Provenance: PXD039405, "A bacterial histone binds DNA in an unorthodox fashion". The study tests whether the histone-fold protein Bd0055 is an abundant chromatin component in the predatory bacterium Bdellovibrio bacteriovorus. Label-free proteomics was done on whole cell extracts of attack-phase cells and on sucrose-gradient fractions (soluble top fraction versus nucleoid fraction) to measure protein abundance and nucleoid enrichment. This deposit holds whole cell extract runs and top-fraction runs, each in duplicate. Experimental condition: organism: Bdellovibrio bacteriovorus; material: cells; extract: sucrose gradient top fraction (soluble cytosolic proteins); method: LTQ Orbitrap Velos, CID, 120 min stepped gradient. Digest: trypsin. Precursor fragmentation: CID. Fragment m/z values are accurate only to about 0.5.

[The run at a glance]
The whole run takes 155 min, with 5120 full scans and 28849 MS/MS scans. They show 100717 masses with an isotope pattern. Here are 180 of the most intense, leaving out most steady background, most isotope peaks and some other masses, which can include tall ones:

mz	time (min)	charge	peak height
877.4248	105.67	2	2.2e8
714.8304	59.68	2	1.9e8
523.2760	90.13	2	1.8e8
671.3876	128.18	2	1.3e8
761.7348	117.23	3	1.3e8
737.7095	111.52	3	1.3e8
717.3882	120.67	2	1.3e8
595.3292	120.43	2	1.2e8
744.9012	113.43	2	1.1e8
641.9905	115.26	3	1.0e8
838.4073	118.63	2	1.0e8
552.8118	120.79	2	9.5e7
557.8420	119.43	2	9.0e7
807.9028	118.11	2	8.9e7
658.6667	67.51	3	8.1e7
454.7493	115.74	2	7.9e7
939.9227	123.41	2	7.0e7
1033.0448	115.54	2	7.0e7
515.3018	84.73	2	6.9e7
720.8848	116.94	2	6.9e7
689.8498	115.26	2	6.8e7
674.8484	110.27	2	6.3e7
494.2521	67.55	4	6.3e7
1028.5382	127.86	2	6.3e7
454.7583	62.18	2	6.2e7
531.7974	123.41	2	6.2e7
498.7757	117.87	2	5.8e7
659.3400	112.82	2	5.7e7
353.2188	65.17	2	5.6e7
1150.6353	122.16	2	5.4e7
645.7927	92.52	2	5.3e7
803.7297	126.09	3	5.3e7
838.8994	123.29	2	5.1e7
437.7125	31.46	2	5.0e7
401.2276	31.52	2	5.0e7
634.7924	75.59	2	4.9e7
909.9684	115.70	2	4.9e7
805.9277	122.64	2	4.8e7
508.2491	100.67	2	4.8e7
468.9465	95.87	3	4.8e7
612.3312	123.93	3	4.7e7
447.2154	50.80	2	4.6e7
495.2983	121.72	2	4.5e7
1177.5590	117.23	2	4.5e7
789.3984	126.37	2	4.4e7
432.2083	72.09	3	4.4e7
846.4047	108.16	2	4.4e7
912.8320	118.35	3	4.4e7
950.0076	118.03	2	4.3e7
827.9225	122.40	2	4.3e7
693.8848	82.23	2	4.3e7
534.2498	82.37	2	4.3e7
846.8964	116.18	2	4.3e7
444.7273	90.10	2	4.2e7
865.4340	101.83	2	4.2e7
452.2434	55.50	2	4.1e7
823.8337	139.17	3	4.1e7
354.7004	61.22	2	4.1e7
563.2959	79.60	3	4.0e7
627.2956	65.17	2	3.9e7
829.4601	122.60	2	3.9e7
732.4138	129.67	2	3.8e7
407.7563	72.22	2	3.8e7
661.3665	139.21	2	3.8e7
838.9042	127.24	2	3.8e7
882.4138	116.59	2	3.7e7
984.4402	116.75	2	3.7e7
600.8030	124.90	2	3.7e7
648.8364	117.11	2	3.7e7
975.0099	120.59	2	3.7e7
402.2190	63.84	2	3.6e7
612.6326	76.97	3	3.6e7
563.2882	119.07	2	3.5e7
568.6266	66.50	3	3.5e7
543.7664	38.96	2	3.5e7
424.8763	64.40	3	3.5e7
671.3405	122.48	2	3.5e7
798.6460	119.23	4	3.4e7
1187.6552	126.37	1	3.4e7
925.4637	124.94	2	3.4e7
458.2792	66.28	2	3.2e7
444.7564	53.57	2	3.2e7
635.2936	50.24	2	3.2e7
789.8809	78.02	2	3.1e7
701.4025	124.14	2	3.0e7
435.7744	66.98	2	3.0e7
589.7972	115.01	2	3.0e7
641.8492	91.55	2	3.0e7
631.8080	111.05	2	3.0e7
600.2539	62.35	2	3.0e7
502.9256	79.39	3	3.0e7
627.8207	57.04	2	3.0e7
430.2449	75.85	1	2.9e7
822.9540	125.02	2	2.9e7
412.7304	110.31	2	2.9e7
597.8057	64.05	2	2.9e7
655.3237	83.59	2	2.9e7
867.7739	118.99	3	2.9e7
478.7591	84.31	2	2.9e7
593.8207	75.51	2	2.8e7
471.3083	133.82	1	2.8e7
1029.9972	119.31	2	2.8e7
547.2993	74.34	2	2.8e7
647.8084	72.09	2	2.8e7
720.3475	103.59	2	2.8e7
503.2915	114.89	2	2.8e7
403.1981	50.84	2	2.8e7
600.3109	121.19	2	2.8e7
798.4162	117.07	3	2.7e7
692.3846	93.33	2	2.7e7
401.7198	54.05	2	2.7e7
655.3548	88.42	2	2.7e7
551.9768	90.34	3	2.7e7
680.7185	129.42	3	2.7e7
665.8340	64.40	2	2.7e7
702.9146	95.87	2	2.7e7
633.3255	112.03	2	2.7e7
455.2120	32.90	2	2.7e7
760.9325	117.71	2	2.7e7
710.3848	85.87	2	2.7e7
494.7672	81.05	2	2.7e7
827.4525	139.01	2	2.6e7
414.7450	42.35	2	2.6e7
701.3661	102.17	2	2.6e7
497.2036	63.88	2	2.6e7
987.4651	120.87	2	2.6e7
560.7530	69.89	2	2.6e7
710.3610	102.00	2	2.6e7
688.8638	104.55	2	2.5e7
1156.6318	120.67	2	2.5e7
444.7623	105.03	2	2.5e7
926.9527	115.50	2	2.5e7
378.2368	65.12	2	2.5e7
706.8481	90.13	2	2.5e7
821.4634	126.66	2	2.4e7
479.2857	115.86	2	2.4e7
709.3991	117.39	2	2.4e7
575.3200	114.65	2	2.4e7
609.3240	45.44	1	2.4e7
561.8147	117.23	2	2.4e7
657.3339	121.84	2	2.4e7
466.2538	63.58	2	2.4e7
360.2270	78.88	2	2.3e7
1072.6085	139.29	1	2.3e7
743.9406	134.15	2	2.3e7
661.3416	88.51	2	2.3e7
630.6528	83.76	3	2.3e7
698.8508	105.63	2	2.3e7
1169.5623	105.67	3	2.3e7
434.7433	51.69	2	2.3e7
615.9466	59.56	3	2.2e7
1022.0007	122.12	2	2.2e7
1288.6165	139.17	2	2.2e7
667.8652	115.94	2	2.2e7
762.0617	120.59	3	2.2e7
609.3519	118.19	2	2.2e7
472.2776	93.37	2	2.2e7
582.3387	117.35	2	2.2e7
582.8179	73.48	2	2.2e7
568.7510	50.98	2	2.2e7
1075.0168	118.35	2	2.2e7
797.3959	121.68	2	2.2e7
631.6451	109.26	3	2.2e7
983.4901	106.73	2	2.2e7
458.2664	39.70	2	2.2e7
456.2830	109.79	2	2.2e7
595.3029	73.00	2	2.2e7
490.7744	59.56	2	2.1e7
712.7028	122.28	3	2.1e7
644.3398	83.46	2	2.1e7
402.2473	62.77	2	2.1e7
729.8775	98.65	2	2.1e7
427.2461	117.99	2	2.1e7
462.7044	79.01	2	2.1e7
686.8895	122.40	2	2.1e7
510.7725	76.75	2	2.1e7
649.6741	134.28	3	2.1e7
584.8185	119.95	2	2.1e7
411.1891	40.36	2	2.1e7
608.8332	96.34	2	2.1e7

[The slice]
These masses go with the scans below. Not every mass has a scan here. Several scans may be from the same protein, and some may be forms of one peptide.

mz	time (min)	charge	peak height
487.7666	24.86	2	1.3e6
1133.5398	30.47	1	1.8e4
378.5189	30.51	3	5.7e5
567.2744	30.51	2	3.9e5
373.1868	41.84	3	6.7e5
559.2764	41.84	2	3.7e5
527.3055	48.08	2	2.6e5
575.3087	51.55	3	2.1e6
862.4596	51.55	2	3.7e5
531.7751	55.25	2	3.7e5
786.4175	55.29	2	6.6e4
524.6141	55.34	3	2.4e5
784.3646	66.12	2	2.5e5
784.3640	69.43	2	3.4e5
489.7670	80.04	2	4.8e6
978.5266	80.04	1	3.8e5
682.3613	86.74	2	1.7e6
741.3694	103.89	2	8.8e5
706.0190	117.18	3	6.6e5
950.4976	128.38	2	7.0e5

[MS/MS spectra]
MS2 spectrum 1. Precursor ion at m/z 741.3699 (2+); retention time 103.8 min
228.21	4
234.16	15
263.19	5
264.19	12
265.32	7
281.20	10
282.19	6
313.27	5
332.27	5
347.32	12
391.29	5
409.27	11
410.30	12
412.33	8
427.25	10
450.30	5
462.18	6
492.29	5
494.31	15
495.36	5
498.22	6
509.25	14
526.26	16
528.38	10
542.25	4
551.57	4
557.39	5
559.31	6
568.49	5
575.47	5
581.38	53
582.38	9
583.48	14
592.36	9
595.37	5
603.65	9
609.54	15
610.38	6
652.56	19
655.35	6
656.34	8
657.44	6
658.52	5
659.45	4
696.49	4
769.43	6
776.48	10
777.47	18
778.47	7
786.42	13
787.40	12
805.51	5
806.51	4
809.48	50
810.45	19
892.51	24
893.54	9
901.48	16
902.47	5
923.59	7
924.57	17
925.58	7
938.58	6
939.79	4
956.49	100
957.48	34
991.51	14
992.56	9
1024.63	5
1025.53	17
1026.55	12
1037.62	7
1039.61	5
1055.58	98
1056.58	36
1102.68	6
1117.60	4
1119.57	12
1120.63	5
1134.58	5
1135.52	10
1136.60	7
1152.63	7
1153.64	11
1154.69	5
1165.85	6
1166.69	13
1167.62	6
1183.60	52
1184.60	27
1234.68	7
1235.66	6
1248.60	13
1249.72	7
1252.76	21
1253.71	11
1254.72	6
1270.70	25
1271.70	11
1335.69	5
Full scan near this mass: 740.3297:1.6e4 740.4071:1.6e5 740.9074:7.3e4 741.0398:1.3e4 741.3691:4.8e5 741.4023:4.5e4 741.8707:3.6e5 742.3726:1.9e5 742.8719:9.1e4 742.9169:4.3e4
Rank 1: NPSQVM[+15.9949]LDSFISK
Probability correct: 99%
Also possible: none in contention
Source protein: Threonine ammonia-lyase (ilvA, Q6MP14)
Peak labels: y2+ at 234.16, b3-H2O+ at 281.20, y3+ at 347.32, b4-H2O+ at 409.27, b4-NH3+ at 410.30, b4+ at 427.25, y4+ at 494.31, y4+ isotope at 495.36, a5+ at 498.22, b5-NH3+ at 509.25, b5+ at 526.26, y9++ at 528.38, y5+ at 581.38, y5+ isotope at 582.38, y10-H2O++ at 583.48, y10++ at 592.36, b6-H2O+ at 655.35, b6-NH3+ at 656.34, y6+ at 696.49, b7-NH3+ at 769.43, b7+ at 786.42, y7+ at 809.48, y7+ isotope at 810.45, b8+ at 901.48, b8+ isotope at 902.47, y8-H2O+ at 938.58, y8+ at 956.49, y8+ isotope at 957.48, y9-H2O+ at 1037.62, y9+ at 1055.58, y9+ isotope at 1056.58, b10-H2O+ at 1117.60, b10+ at 1135.52, b10+ isotope at 1136.60, y10+ at 1183.60, y10+ isotope at 1184.60, b11+ at 1248.60, b11+ isotope at 1249.72, y11+ at 1270.70, y11+ isotope at 1271.70, b12+ at 1335.69

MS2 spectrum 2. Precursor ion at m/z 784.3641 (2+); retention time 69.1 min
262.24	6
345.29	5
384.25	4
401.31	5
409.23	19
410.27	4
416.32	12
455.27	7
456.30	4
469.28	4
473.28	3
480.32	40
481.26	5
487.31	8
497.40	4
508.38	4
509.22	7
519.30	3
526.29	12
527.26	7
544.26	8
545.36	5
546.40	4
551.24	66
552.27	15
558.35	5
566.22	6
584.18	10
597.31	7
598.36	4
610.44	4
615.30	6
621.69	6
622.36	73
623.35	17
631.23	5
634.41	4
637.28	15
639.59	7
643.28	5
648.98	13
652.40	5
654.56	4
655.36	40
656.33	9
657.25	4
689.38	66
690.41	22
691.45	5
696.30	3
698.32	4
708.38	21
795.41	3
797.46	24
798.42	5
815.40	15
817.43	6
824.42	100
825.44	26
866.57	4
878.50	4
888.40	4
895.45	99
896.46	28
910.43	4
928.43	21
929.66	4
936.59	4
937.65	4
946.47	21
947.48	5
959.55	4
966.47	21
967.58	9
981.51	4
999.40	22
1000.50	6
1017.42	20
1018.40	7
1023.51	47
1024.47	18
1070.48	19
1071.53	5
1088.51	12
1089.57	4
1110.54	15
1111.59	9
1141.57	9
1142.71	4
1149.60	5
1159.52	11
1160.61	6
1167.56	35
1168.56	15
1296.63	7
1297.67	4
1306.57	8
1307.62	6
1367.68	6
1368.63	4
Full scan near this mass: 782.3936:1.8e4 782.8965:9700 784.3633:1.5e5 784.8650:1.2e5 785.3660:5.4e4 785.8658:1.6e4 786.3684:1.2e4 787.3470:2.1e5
Rank 1: TVAEGSGAAAMAAAM[+15.9949]SR
Probability correct: 99%
Also possible: none in contention
Source protein: Threonine ammonia-lyase (ilvA, Q6MP14)
Peak labels: y2+ at 262.24, b4+ at 401.31, y3+ at 409.23, y3+ isotope at 410.27, y4+ at 480.32, y4+ isotope at 481.26, y5+ at 551.24, y5+ isotope at 552.27, b7-H2O+ or y13++ at 584.18, y6+ at 622.36, y6+ isotope at 623.35, y14++ at 648.98, b8-H2O+ at 655.36, b8-H2O+ isotope at 656.33, b10-H2O+ at 797.46, b10-H2O+ isotope at 798.42, b10+ at 815.40, y8+ at 824.42, y8+ isotope at 825.44, y9-NH3+ at 878.50, y9+ at 895.45, y9+ isotope at 896.46, b11-H2O+ at 928.43, b11+ at 946.47, b11+ isotope at 947.48, y10+ at 966.47, y10+ isotope at 967.58, b12-H2O+ at 999.40, b12-H2O+ isotope at 1000.50, b12+ at 1017.42, b12+ isotope at 1018.40, y11+ at 1023.51, y11+ isotope at 1024.47, b13-H2O+ at 1070.48, b13-H2O+ isotope at 1071.53, b13+ at 1088.51, b13+ isotope at 1089.57, y12+ at 1110.54, y12+ isotope at 1111.59, b14-H2O+ at 1141.57, b14-H2O+ isotope at 1142.71, y13-H2O+ at 1149.60, b14+ at 1159.52, b14+ isotope at 1160.61, y13+ at 1167.56, y13+ isotope at 1168.56, y14+ at 1296.63, y14+ isotope at 1297.67, b15+ at 1306.57, b15+ isotope at 1307.62, y15+ at 1367.68, y15+ isotope at 1368.63

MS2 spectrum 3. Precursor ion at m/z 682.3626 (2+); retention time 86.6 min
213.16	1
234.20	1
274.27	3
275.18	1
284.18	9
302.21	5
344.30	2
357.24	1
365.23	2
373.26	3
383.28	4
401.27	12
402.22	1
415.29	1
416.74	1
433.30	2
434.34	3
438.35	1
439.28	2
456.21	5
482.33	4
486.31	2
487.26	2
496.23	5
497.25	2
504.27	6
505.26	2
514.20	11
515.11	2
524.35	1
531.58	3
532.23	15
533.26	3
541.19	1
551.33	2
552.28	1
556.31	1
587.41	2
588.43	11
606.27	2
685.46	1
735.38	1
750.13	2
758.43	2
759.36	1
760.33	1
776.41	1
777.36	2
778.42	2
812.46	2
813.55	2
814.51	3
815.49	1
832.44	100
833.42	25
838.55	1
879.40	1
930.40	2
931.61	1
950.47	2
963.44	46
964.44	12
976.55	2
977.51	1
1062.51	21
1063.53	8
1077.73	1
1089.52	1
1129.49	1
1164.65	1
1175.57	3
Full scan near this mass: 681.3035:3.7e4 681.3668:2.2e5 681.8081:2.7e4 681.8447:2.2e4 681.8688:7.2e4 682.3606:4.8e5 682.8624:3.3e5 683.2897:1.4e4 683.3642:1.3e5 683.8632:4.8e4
Rank 1: STIVMPETASISK
Probability correct: 99%
Also possible: none in contention
Source protein: Threonine ammonia-lyase (ilvA, Q6MP14)
Peak labels: a3+ at 274.27, b3-H2O+ at 284.18, b3+ at 302.21, a4+ at 373.26, b4-H2O+ at 383.28, b4+ at 401.27, b4+ isotope at 402.22, y4+ at 434.34, y9++ at 482.33, a5+ at 504.27, y5+ at 505.26, b5-H2O+ at 514.20, b5-H2O+ isotope at 515.11, b5+ at 532.23, b5+ isotope at 533.26, y11++ at 588.43, y8-H2O+ at 814.51, y8+ at 832.44, y8+ isotope at 833.42, b9+ at 930.40, y9+ at 963.44, y9+ isotope at 964.44, y10+ at 1062.51, y10+ isotope at 1063.53, y11+ at 1175.57

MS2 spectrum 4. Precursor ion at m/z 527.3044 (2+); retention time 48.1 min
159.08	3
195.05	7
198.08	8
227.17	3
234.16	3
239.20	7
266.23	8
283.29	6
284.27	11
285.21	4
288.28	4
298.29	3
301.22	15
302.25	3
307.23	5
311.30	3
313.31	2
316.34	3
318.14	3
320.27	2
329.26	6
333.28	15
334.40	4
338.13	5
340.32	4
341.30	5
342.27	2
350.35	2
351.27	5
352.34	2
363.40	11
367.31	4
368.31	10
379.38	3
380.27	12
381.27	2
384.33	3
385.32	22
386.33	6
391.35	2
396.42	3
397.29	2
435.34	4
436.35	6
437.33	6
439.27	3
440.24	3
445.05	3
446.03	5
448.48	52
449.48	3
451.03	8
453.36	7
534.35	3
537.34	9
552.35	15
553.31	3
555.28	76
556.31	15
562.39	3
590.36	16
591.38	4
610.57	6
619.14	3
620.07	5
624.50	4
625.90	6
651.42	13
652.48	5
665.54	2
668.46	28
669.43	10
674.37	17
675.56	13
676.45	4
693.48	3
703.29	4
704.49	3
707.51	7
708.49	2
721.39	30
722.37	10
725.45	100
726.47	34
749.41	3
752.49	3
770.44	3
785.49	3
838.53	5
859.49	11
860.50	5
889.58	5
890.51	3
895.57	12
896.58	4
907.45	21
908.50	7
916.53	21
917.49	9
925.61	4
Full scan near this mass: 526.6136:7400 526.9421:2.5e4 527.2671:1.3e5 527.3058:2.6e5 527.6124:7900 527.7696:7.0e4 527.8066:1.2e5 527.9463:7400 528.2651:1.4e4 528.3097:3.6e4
Rank 1: GTGLGLAVTHK
Probability correct: 99%
Also possible: none in contention
Source protein: histidine kinase (pilS, Q6MMW1)
Peak labels: b2+ at 159.08, b3-H2O+ at 198.08, y2-H2O+ at 266.23, y2+ at 284.27, a4+ at 301.22, b4-H2O+ at 311.30, b4+ at 329.26, y7++ at 363.40, b5-H2O+ or y3-NH3+ at 368.31, y3+ at 385.32, y9++ at 448.48, y5-H2O+ at 537.34, b7-H2O+ at 552.35, b7-H2O+ isotope at 553.31, y5+ at 555.28, y5+ isotope at 556.31, b8-H2O+ or y6-NH3+ at 651.42, y6+ at 668.46, b8+ at 669.43, y7-H2O+ at 707.51, y7+ at 725.45, y7+ isotope at 726.47, b9-H2O+ at 752.49, b9+ at 770.44, y8+ at 838.53, b10-H2O+ at 889.58, b10-H2O+ isotope at 890.51, y9+ at 895.57, y9+ isotope at 896.58, b10+ at 907.45, b10+ isotope at 908.50

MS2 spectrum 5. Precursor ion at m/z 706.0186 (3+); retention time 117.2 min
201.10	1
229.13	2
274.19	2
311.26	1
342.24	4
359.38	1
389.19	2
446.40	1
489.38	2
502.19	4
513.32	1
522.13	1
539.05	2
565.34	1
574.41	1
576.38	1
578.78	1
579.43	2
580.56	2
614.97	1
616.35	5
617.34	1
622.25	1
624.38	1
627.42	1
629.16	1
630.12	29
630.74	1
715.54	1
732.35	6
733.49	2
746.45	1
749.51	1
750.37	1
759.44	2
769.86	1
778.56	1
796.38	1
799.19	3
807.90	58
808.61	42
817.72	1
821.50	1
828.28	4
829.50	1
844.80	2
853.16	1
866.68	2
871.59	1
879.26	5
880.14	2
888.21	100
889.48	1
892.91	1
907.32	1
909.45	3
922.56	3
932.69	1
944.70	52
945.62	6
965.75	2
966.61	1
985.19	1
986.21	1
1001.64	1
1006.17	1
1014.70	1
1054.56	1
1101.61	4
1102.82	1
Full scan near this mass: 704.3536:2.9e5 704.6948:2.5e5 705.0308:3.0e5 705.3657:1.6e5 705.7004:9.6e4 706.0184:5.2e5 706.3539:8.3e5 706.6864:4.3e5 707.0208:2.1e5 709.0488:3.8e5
Rank 1: DIIC[+57.0215]PTEMSHSISASNLLK
Probability correct: 99%
Also possible: none in contention
Source protein: Threonine ammonia-lyase (ilvA, Q6MP14)
Peak labels: b2+ at 229.13, b3+ at 342.24, b4+ at 502.19, y17+++ at 630.12, y7+ at 732.35, y7+ isotope at 733.49, y14++ at 759.44, y15++ at 807.90, y16++ at 888.21, y17++ at 944.70

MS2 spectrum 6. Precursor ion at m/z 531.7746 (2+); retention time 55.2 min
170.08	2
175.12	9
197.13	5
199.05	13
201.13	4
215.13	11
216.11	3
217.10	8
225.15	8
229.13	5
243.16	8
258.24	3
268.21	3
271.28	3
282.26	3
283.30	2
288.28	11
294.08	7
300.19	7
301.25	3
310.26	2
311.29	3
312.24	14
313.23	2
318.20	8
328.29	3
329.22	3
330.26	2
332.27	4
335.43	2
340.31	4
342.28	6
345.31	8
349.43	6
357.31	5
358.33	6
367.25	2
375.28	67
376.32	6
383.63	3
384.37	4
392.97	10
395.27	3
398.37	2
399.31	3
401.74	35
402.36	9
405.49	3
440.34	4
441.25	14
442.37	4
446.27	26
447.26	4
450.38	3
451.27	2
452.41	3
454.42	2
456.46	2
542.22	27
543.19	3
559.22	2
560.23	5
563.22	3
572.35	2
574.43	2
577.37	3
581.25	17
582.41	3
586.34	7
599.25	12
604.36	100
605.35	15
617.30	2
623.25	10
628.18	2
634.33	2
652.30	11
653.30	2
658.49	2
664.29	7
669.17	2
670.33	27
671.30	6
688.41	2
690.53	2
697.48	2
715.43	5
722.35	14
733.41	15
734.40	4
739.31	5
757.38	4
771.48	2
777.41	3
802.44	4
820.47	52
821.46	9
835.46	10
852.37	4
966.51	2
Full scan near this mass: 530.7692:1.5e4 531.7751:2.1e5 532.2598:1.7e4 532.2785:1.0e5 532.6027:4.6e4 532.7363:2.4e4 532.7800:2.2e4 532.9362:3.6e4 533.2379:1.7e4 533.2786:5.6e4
Rank 1: ELSETGASLR
Probability correct: 99%
Also possible: none in contention
Source protein: histidine kinase (pilS, Q6MMW1)
Peak labels: y1+ at 175.12, a2+ at 215.13, b2-H2O+ at 225.15, b2+ at 243.16, y2+ at 288.28, b3-H2O+ at 312.24, y3+ at 375.28, y3+ isotope at 376.32, y8-H2O++ at 401.74, b4-H2O+ at 441.25, b4-H2O+ isotope at 442.37, y4+ at 446.27, y4+ isotope at 447.26, b5-H2O+ at 542.22, b5-H2O+ isotope at 543.19, b5+ at 560.23, y6-H2O+ at 586.34, b6-H2O+ at 599.25, y6+ at 604.36, y6+ isotope at 605.35, b6+ at 617.30, b7-H2O+ at 670.33, b7-H2O+ isotope at 671.30, b7+ at 688.41, y7-H2O+ at 715.43, y7+ at 733.41, y7+ isotope at 734.40, b8-H2O+ at 757.38, y8-H2O+ at 802.44, y8+ at 820.47, y8+ isotope at 821.46

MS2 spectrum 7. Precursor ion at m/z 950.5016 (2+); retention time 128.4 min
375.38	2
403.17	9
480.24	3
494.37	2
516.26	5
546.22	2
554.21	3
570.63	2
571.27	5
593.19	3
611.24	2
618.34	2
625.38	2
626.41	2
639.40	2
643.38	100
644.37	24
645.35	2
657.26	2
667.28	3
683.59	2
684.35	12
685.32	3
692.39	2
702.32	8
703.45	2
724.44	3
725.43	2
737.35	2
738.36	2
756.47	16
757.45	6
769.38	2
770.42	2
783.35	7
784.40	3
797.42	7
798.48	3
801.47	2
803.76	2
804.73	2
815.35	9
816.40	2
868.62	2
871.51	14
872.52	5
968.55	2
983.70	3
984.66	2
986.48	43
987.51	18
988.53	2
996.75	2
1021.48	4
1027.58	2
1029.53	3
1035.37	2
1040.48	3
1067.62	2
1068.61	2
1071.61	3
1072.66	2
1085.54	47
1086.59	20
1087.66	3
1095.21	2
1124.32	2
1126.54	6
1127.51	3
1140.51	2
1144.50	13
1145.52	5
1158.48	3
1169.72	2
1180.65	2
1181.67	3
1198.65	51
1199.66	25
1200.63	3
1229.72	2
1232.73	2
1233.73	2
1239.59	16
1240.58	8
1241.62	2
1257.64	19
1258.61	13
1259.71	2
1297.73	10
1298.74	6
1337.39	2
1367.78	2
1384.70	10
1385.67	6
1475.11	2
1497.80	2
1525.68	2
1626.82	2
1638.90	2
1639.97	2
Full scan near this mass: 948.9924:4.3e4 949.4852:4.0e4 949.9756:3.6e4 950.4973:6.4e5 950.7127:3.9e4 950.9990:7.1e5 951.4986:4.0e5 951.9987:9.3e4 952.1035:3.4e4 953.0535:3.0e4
Rank 1: LC[+57.0215]ELSVIVDDLPGNLSR
Probability correct: 99%
Also possible: none in contention
Source protein: Threonine ammonia-lyase (ilvA, Q6MP14)
Peak labels: y3+ at 375.38, b3+ at 403.17, b4+ at 516.26, y5+ at 546.22, y6-H2O+ at 625.38, y6+ at 643.38, y6+ isotope at 644.37, b6-H2O+ at 684.35, b6+ at 702.32, b6+ isotope at 703.45, y7+ at 756.47, y7+ isotope at 757.45, b7-H2O+ at 797.42, b7-H2O+ isotope at 798.48, b7+ at 815.35, b7+ isotope at 816.40, y8+ at 871.51, y8+ isotope at 872.52, y9-H2O+ at 968.55, y9+ at 986.48, y9+ isotope at 987.51, b9+ at 1029.53, y10-H2O+ at 1067.62, y10-NH3+ at 1068.61, y10+ at 1085.54, y10+ isotope at 1086.59, b10-H2O+ at 1126.54, b10-H2O+ isotope at 1127.51, b10+ at 1144.50, b10+ isotope at 1145.52, y11-H2O+ at 1180.65, y11-NH3+ at 1181.67, y11+ at 1198.65, y11+ isotope at 1199.66, b11-H2O+ at 1239.59, b11-H2O+ isotope at 1240.58, b11+ at 1257.64, b11+ isotope at 1258.61, y12+ at 1297.73, y12+ isotope at 1298.74, y13-NH3+ at 1367.78, y13+ at 1384.70, y13+ isotope at 1385.67, b15+ at 1638.90, b15+ isotope at 1639.97

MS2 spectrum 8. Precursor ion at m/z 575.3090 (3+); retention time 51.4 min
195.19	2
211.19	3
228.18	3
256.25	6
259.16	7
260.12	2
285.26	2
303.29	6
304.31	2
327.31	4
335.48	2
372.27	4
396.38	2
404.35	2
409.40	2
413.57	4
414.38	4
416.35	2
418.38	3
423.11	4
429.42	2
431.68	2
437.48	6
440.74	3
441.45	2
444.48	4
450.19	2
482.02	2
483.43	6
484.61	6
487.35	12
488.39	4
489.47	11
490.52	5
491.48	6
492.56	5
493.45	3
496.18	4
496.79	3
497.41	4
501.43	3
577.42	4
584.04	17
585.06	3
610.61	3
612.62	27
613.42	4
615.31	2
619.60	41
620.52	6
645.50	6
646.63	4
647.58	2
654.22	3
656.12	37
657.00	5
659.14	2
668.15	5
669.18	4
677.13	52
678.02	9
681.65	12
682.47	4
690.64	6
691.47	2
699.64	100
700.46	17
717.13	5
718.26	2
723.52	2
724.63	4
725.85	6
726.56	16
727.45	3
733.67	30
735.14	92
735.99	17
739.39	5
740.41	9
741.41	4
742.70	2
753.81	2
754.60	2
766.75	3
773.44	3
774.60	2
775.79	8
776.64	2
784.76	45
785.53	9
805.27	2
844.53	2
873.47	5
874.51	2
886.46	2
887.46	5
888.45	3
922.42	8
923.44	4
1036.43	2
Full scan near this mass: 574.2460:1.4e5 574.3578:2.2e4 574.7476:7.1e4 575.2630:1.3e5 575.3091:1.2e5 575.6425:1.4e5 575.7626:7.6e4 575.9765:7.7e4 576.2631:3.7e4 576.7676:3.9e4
Rank 1: GVVASSAGNHAQGVALSAK
Probability correct: 99%
Also possible: none in contention
Source protein: Threonine ammonia-lyase (ilvA, Q6MP14)
Peak labels: a3+ at 228.18, b3+ at 256.25, b4+ at 327.31, y4+ at 418.38, y5+ at 489.47, y5+ isotope at 490.52, y13++ at 612.62, y14++ at 656.12, y15++ at 699.64, y16++ at 735.14, y8+ at 773.44, y8+ isotope at 774.60, y17++ at 784.76, y9+ at 844.53

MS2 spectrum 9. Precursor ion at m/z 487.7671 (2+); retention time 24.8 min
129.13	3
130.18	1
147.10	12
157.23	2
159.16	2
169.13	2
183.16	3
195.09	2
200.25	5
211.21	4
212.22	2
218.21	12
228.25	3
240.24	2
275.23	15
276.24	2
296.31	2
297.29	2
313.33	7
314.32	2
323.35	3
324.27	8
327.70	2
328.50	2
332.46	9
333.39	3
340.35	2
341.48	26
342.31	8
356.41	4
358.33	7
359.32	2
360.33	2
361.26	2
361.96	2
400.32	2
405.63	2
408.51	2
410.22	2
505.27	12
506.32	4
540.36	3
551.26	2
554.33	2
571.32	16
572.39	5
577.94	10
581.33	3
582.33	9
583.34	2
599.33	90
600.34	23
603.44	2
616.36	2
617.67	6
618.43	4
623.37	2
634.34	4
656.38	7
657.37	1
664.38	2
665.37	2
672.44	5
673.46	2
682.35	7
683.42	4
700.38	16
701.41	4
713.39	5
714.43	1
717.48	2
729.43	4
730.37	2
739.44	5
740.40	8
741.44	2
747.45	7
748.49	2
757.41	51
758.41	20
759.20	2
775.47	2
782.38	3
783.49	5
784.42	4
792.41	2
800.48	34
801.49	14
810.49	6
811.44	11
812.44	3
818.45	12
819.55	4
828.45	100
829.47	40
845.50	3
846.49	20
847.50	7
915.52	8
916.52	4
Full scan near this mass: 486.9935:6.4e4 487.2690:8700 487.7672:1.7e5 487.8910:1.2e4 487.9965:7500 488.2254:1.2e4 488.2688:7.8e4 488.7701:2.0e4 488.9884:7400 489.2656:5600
Rank 1: RALEETGAK
Probability correct: 99%
Also possible: none in contention
Source protein: Threonine ammonia-lyase (ilvA, Q6MP14)
Peak labels: y1+ at 147.10, b2-NH3+ at 211.21, y2+ at 218.21, b2+ at 228.25, y3+ at 275.23, a3+ at 313.33, b3-NH3+ at 324.27, y4-H2O+ at 358.33, y5+ at 505.27, y5+ isotope at 506.32, a5+ at 571.32, b5-H2O+ at 581.33, b5-NH3+ at 582.33, b5-NH3+ isotope at 583.34, b5+ at 599.33, b5+ isotope at 600.34, y6-H2O+ at 616.36, y6+ at 634.34, a6+ at 672.44, b6-H2O+ at 682.35, b6+ at 700.38, b6+ isotope at 701.41, b7-H2O+ at 739.44, b7-NH3+ at 740.40, b7-NH3+ isotope at 741.44, y7+ at 747.45, y7+ isotope at 748.49, b7+ at 757.41, b7+ isotope at 758.41, a8+ or y8-H2O+ at 800.48, b8-H2O+ at 810.49, b8-NH3+ at 811.44, b8-NH3+ isotope at 812.44, y8+ at 818.45, y8+ isotope at 819.55, b8+ at 828.45, b8+ isotope at 829.47

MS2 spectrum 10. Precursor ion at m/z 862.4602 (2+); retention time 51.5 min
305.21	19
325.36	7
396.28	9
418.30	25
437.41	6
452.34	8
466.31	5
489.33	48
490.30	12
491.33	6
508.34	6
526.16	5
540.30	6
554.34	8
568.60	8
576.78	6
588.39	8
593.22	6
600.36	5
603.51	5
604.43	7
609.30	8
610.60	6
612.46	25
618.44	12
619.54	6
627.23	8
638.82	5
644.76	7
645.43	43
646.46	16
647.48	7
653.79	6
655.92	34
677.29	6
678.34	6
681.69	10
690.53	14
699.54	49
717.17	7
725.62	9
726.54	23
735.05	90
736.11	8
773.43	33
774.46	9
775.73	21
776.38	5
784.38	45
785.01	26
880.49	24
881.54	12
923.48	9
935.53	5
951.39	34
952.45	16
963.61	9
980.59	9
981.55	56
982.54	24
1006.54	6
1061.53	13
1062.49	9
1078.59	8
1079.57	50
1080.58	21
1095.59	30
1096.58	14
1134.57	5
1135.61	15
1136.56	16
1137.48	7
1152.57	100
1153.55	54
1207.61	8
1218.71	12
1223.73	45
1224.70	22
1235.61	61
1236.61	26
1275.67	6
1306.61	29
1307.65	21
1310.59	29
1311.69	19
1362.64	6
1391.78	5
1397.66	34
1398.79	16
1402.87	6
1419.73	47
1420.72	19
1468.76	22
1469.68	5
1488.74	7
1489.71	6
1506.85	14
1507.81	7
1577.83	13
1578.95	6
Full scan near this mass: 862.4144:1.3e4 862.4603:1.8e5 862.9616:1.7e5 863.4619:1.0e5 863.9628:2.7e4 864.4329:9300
Same neutral mass as scan 8, in a different charge state and at about the same time. Shared peaks include scan 8's y4+, y5+, y8+, y13++, y14++, y15++, y16++ and y17++.
Rank 1: GVVASSAGNHAQGVALSAK
Probability correct: 99%
Also possible: none in contention
Source protein: Threonine ammonia-lyase (ilvA, Q6MP14)
Peak labels: y3+ at 305.21, b5-H2O+ at 396.28, y4+ at 418.30, y5+ at 489.33, y5+ isotope at 490.30, b7-H2O+ at 554.34, y12++ at 576.78, y6+ at 588.39, y13++ at 612.46, b14++ at 618.44, y7+ at 645.43, y7+ isotope at 646.46, y14++ at 655.92, y15-H2O++ at 690.53, y15++ at 699.54, y16++ at 735.05, y8+ at 773.43, y8+ isotope at 774.46, y17++ at 784.38, b10+ at 880.49, b10+ isotope at 881.54, a11+ at 923.48, b11+ at 951.39, b11+ isotope at 952.45, y10+ at 981.55, y10+ isotope at 982.54, b12-H2O+ at 1061.53, y11-NH3+ at 1078.59, b12+ at 1079.57, b12+ isotope at 1080.58, y11+ at 1095.59, y11+ isotope at 1096.58, y12-H2O+ at 1134.57, y12-NH3+ at 1135.61, b13+ at 1136.56, b13+ isotope at 1137.48, y12+ at 1152.57, y12+ isotope at 1153.55, a14+ at 1207.61, y13+ at 1223.73, y13+ isotope at 1224.70, b14+ at 1235.61, b14+ isotope at 1236.61, b15+ at 1306.61, b15+ isotope at 1307.65, y14+ at 1310.59, y14+ isotope at 1311.69, a16+ at 1391.78, y15+ at 1397.66, y15+ isotope at 1398.79, b16+ at 1419.73, b16+ isotope at 1420.72, y16+ at 1468.76, y16+ isotope at 1469.68, b17-H2O+ at 1488.74, b17+ at 1506.85, b17+ isotope at 1507.81, b18+ at 1577.83, b18+ isotope at 1578.95

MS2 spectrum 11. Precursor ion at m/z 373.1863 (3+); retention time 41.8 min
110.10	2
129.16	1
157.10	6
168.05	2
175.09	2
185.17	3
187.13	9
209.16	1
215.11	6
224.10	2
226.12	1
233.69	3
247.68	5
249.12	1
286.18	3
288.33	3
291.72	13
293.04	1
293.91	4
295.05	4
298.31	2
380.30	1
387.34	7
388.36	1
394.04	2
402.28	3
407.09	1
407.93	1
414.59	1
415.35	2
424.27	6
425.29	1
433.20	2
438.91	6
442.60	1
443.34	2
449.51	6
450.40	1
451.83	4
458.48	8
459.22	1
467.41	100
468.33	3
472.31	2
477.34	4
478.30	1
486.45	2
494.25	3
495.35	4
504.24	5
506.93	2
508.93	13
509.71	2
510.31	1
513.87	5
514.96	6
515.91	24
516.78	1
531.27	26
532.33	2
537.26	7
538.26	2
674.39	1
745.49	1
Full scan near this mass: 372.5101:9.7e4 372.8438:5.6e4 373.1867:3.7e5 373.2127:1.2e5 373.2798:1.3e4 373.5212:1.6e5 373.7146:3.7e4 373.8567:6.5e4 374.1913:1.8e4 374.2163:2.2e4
Rank 1: SPGMAHLYNK
Probability correct: 99%
Also possible: none in contention
Source protein: Threonine ammonia-lyase (ilvA, Q6MP14)
Peak labels: a2+ at 157.10, b2+ at 185.17, b4++ at 187.13, b3-H2O+ at 224.10, y3+ at 424.27, y3+ isotope at 425.29, y7++ at 438.91, y8++ at 467.41, y9++ at 515.91, y4+ at 537.26, y4+ isotope at 538.26

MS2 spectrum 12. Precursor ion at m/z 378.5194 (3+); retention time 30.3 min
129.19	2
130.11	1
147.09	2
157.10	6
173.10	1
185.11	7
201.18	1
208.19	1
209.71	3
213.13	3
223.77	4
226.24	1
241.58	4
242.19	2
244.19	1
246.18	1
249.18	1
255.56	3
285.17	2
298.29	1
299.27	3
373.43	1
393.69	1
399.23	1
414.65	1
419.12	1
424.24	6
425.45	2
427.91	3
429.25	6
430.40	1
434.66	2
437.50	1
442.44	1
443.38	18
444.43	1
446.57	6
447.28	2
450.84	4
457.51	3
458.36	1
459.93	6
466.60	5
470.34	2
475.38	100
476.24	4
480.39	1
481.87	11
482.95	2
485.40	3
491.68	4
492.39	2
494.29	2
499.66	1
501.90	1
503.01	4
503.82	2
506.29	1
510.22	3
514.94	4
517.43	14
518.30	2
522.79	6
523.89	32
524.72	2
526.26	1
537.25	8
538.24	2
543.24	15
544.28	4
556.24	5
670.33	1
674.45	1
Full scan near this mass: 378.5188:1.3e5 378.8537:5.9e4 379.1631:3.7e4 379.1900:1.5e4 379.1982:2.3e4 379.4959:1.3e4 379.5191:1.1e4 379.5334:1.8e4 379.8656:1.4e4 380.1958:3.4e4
Relative to scan 11, this peptide measures about 16.00 Da heavier. Recurring here: scan 11's b2+, y3+ and y4+. Moved by the same mass, divided by the ion's charge: scan 11's y8++ to 475.38, y9++ to 523.89.
Rank 1: SPGM[+15.9949]AHLYNK
Probability correct: 99%
Also possible: none in contention
Source protein: Threonine ammonia-lyase (ilvA, Q6MP14)
Peak labels: a2+ at 157.10, b2+ at 185.11, b6++ at 299.27, y3+ at 424.24, y8++ at 475.38, b9++ at 494.29, y9++ at 523.89, y4+ at 537.25, y4+ isotope at 538.24

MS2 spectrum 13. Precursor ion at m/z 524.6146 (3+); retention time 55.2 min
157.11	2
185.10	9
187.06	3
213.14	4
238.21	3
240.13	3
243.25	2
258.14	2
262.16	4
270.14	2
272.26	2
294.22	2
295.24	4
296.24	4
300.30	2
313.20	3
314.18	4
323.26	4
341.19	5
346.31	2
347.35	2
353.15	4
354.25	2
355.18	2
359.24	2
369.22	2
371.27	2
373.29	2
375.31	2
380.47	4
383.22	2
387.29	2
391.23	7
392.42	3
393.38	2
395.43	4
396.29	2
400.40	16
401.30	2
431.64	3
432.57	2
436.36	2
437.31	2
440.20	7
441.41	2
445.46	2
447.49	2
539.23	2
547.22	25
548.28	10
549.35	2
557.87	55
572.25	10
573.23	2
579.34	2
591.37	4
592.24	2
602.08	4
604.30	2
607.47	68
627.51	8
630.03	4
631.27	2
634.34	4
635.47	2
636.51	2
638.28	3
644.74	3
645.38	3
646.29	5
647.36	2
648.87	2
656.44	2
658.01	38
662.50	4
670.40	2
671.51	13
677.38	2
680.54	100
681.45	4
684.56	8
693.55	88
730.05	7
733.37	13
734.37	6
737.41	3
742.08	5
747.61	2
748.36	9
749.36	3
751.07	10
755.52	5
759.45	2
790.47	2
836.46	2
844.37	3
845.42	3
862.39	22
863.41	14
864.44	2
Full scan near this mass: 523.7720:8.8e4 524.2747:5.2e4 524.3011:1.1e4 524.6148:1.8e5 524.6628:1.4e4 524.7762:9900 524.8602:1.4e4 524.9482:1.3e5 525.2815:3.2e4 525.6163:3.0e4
Rank 1: ADATVVTDVKPEAGAK
Probability correct: 99%
Also possible: none in contention
Source protein: Putative signal peptide protein containing LysM motif (Bd2473, Q6MKC8)
Peak labels: b2+ at 187.06, b4+ at 359.24, y8++ at 400.40, y11++ at 557.87, y6+ at 572.25, y6+ isotope at 573.23, y12++ at 607.47, y13++ at 658.01, y14++ at 693.55, y15++ at 751.07

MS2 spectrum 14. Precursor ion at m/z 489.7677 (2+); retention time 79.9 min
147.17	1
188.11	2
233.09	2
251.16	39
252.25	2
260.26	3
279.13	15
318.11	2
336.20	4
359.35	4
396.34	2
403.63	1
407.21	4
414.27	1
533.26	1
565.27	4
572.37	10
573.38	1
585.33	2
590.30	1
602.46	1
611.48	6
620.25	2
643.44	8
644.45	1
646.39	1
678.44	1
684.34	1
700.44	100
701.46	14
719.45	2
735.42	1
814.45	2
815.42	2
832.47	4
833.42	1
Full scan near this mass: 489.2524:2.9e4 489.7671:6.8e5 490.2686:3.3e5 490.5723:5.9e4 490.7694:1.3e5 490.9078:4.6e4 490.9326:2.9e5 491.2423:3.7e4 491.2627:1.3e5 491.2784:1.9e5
Rank 1: DYGANVVLK
Probability correct: 99%
Also possible: none in contention
Source protein: Threonine ammonia-lyase (ilvA, Q6MP14)
Peak labels: y1+ at 147.17, a2+ at 251.16, y2+ at 260.26, b2+ at 279.13, b3-H2O+ at 318.11, b3+ at 336.20, y3+ at 359.35, b4+ at 407.21, y5+ at 572.37, y5+ isotope at 573.38, b6+ at 620.25, y6+ at 643.44, y6+ isotope at 644.45, y7+ at 700.44, y7+ isotope at 701.46, b8-H2O+ at 814.45, b8+ at 832.47, b8+ isotope at 833.42

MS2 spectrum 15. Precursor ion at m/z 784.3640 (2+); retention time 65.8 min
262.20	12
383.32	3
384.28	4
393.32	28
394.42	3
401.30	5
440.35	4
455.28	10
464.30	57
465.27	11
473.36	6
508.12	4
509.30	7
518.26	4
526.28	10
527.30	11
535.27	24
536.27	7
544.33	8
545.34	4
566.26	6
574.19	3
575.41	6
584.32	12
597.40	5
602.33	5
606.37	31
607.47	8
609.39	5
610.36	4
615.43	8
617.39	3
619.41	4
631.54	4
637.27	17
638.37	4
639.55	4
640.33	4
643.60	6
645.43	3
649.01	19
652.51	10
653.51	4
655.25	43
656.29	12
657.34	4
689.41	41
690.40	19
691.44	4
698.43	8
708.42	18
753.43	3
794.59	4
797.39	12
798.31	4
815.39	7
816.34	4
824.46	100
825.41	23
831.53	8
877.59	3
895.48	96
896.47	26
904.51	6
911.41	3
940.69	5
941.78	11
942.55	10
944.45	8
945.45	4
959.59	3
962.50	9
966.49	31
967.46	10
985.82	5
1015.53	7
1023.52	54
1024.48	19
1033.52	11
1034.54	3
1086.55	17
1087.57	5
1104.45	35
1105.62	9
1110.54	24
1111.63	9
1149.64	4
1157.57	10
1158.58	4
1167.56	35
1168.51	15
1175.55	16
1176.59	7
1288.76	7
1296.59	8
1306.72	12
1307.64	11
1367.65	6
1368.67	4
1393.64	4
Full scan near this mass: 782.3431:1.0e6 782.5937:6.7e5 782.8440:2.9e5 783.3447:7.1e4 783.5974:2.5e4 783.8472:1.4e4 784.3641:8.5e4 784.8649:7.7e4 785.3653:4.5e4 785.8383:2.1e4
Same precursor as scan 2, but 3 min earlier. A modification may sit on another residue here, which would move the fragments between the two sites. Shared peaks include that scan's y9+, y10+, y11+, y12+, y13+, y14+, y14++ and y15+.
Rank 1: TVAEGSGAAAM[+15.9949]AAAMSR
Probability correct: 99%
Also possible: none in contention
Source protein: Threonine ammonia-lyase (ilvA, Q6MP14)
Peak labels: y2+ at 262.20, b4-H2O+ at 383.32, y3+ at 393.32, y3+ isotope at 394.42, b4+ at 401.30, b5-H2O+ at 440.35, y4+ at 464.30, y4+ isotope at 465.27, y5-NH3+ at 518.26, b6-H2O+ at 527.30, y5+ at 535.27, y5+ isotope at 536.27, b6+ at 545.34, b7-H2O+ at 584.32, b7+ at 602.33, y6+ at 606.37, y6+ isotope at 607.47, y14++ at 649.01, b8-H2O+ at 655.25, b8-H2O+ isotope at 656.29, y7+ at 753.43, b10-H2O+ at 797.39, b10-H2O+ isotope at 798.31, b10+ at 815.39, b10+ isotope at 816.34, y8+ at 824.46, y8+ isotope at 825.41, y9+ at 895.48, y9+ isotope at 896.47, b11-H2O+ at 944.45, b11-H2O+ isotope at 945.45, b11+ at 962.50, y10+ at 966.49, y10+ isotope at 967.46, b12-H2O+ at 1015.53, y11+ at 1023.52, y11+ isotope at 1024.48, b12+ at 1033.52, b12+ isotope at 1034.54, b13-H2O+ at 1086.55, b13-H2O+ isotope at 1087.57, b13+ at 1104.45, b13+ isotope at 1105.62, y12+ at 1110.54, y12+ isotope at 1111.63, y13-H2O+ at 1149.64, b14-H2O+ at 1157.57, b14-H2O+ isotope at 1158.58, y13+ at 1167.56, y13+ isotope at 1168.51, b14+ at 1175.55, b14+ isotope at 1176.59, y14+ at 1296.59, b15+ at 1306.72, b15+ isotope at 1307.64, y15+ at 1367.65, y15+ isotope at 1368.67, b16+ at 1393.64

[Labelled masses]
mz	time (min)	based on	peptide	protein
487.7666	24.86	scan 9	RALEETGAK	ilvA
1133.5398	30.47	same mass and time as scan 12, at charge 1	SPGM[+15.9949]AHLYNK	ilvA
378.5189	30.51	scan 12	SPGM[+15.9949]AHLYNK	ilvA
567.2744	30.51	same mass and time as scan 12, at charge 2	SPGM[+15.9949]AHLYNK	ilvA
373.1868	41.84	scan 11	SPGMAHLYNK	ilvA
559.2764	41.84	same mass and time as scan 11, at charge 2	SPGMAHLYNK	ilvA
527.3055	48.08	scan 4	GTGLGLAVTHK	pilS
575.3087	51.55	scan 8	GVVASSAGNHAQGVALSAK	ilvA
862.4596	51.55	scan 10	GVVASSAGNHAQGVALSAK	ilvA
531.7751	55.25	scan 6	ELSETGASLR	pilS
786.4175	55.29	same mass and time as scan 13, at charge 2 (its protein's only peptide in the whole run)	ADATVVTDVKPEAGAK	Putative signal peptide protein containing LysM motif (Q6MKC8) (rests on one peptide)
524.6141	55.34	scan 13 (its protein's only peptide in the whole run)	ADATVVTDVKPEAGAK	Putative signal peptide protein containing LysM motif (Q6MKC8) (rests on one peptide)
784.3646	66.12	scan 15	TVAEGSGAAAM[+15.9949]AAAMSR	ilvA
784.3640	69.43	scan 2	TVAEGSGAAAMAAAM[+15.9949]SR	ilvA
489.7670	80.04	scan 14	DYGANVVLK	ilvA
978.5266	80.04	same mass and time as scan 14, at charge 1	DYGANVVLK	ilvA
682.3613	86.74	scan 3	STIVMPETASISK	ilvA
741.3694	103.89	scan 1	NPSQVM[+15.9949]LDSFISK	ilvA
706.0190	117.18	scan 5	DIIC[+57.0215]PTEMSHSISASNLLK	ilvA
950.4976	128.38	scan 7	LC[+57.0215]ELSVIVDDLPGNLSR	ilvA

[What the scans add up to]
- Scans 1, 2, 3, 5, 7, 8, 9, 10, 11, 12, 14 and 15: 9 peptides of Threonine ammonia-lyase (ilvA, Q6MP14). These scans cover residues 17-35, 71-89, 95-107, 113-121, 207-216, 236-248, 274-290, 326-342 and 390-398 of its 403 residues.
- Scans 4 and 6: 2 peptides of histidine kinase (pilS, Q6MMW1). These scans cover residues 181-190 and 486-496 of its 525 residues.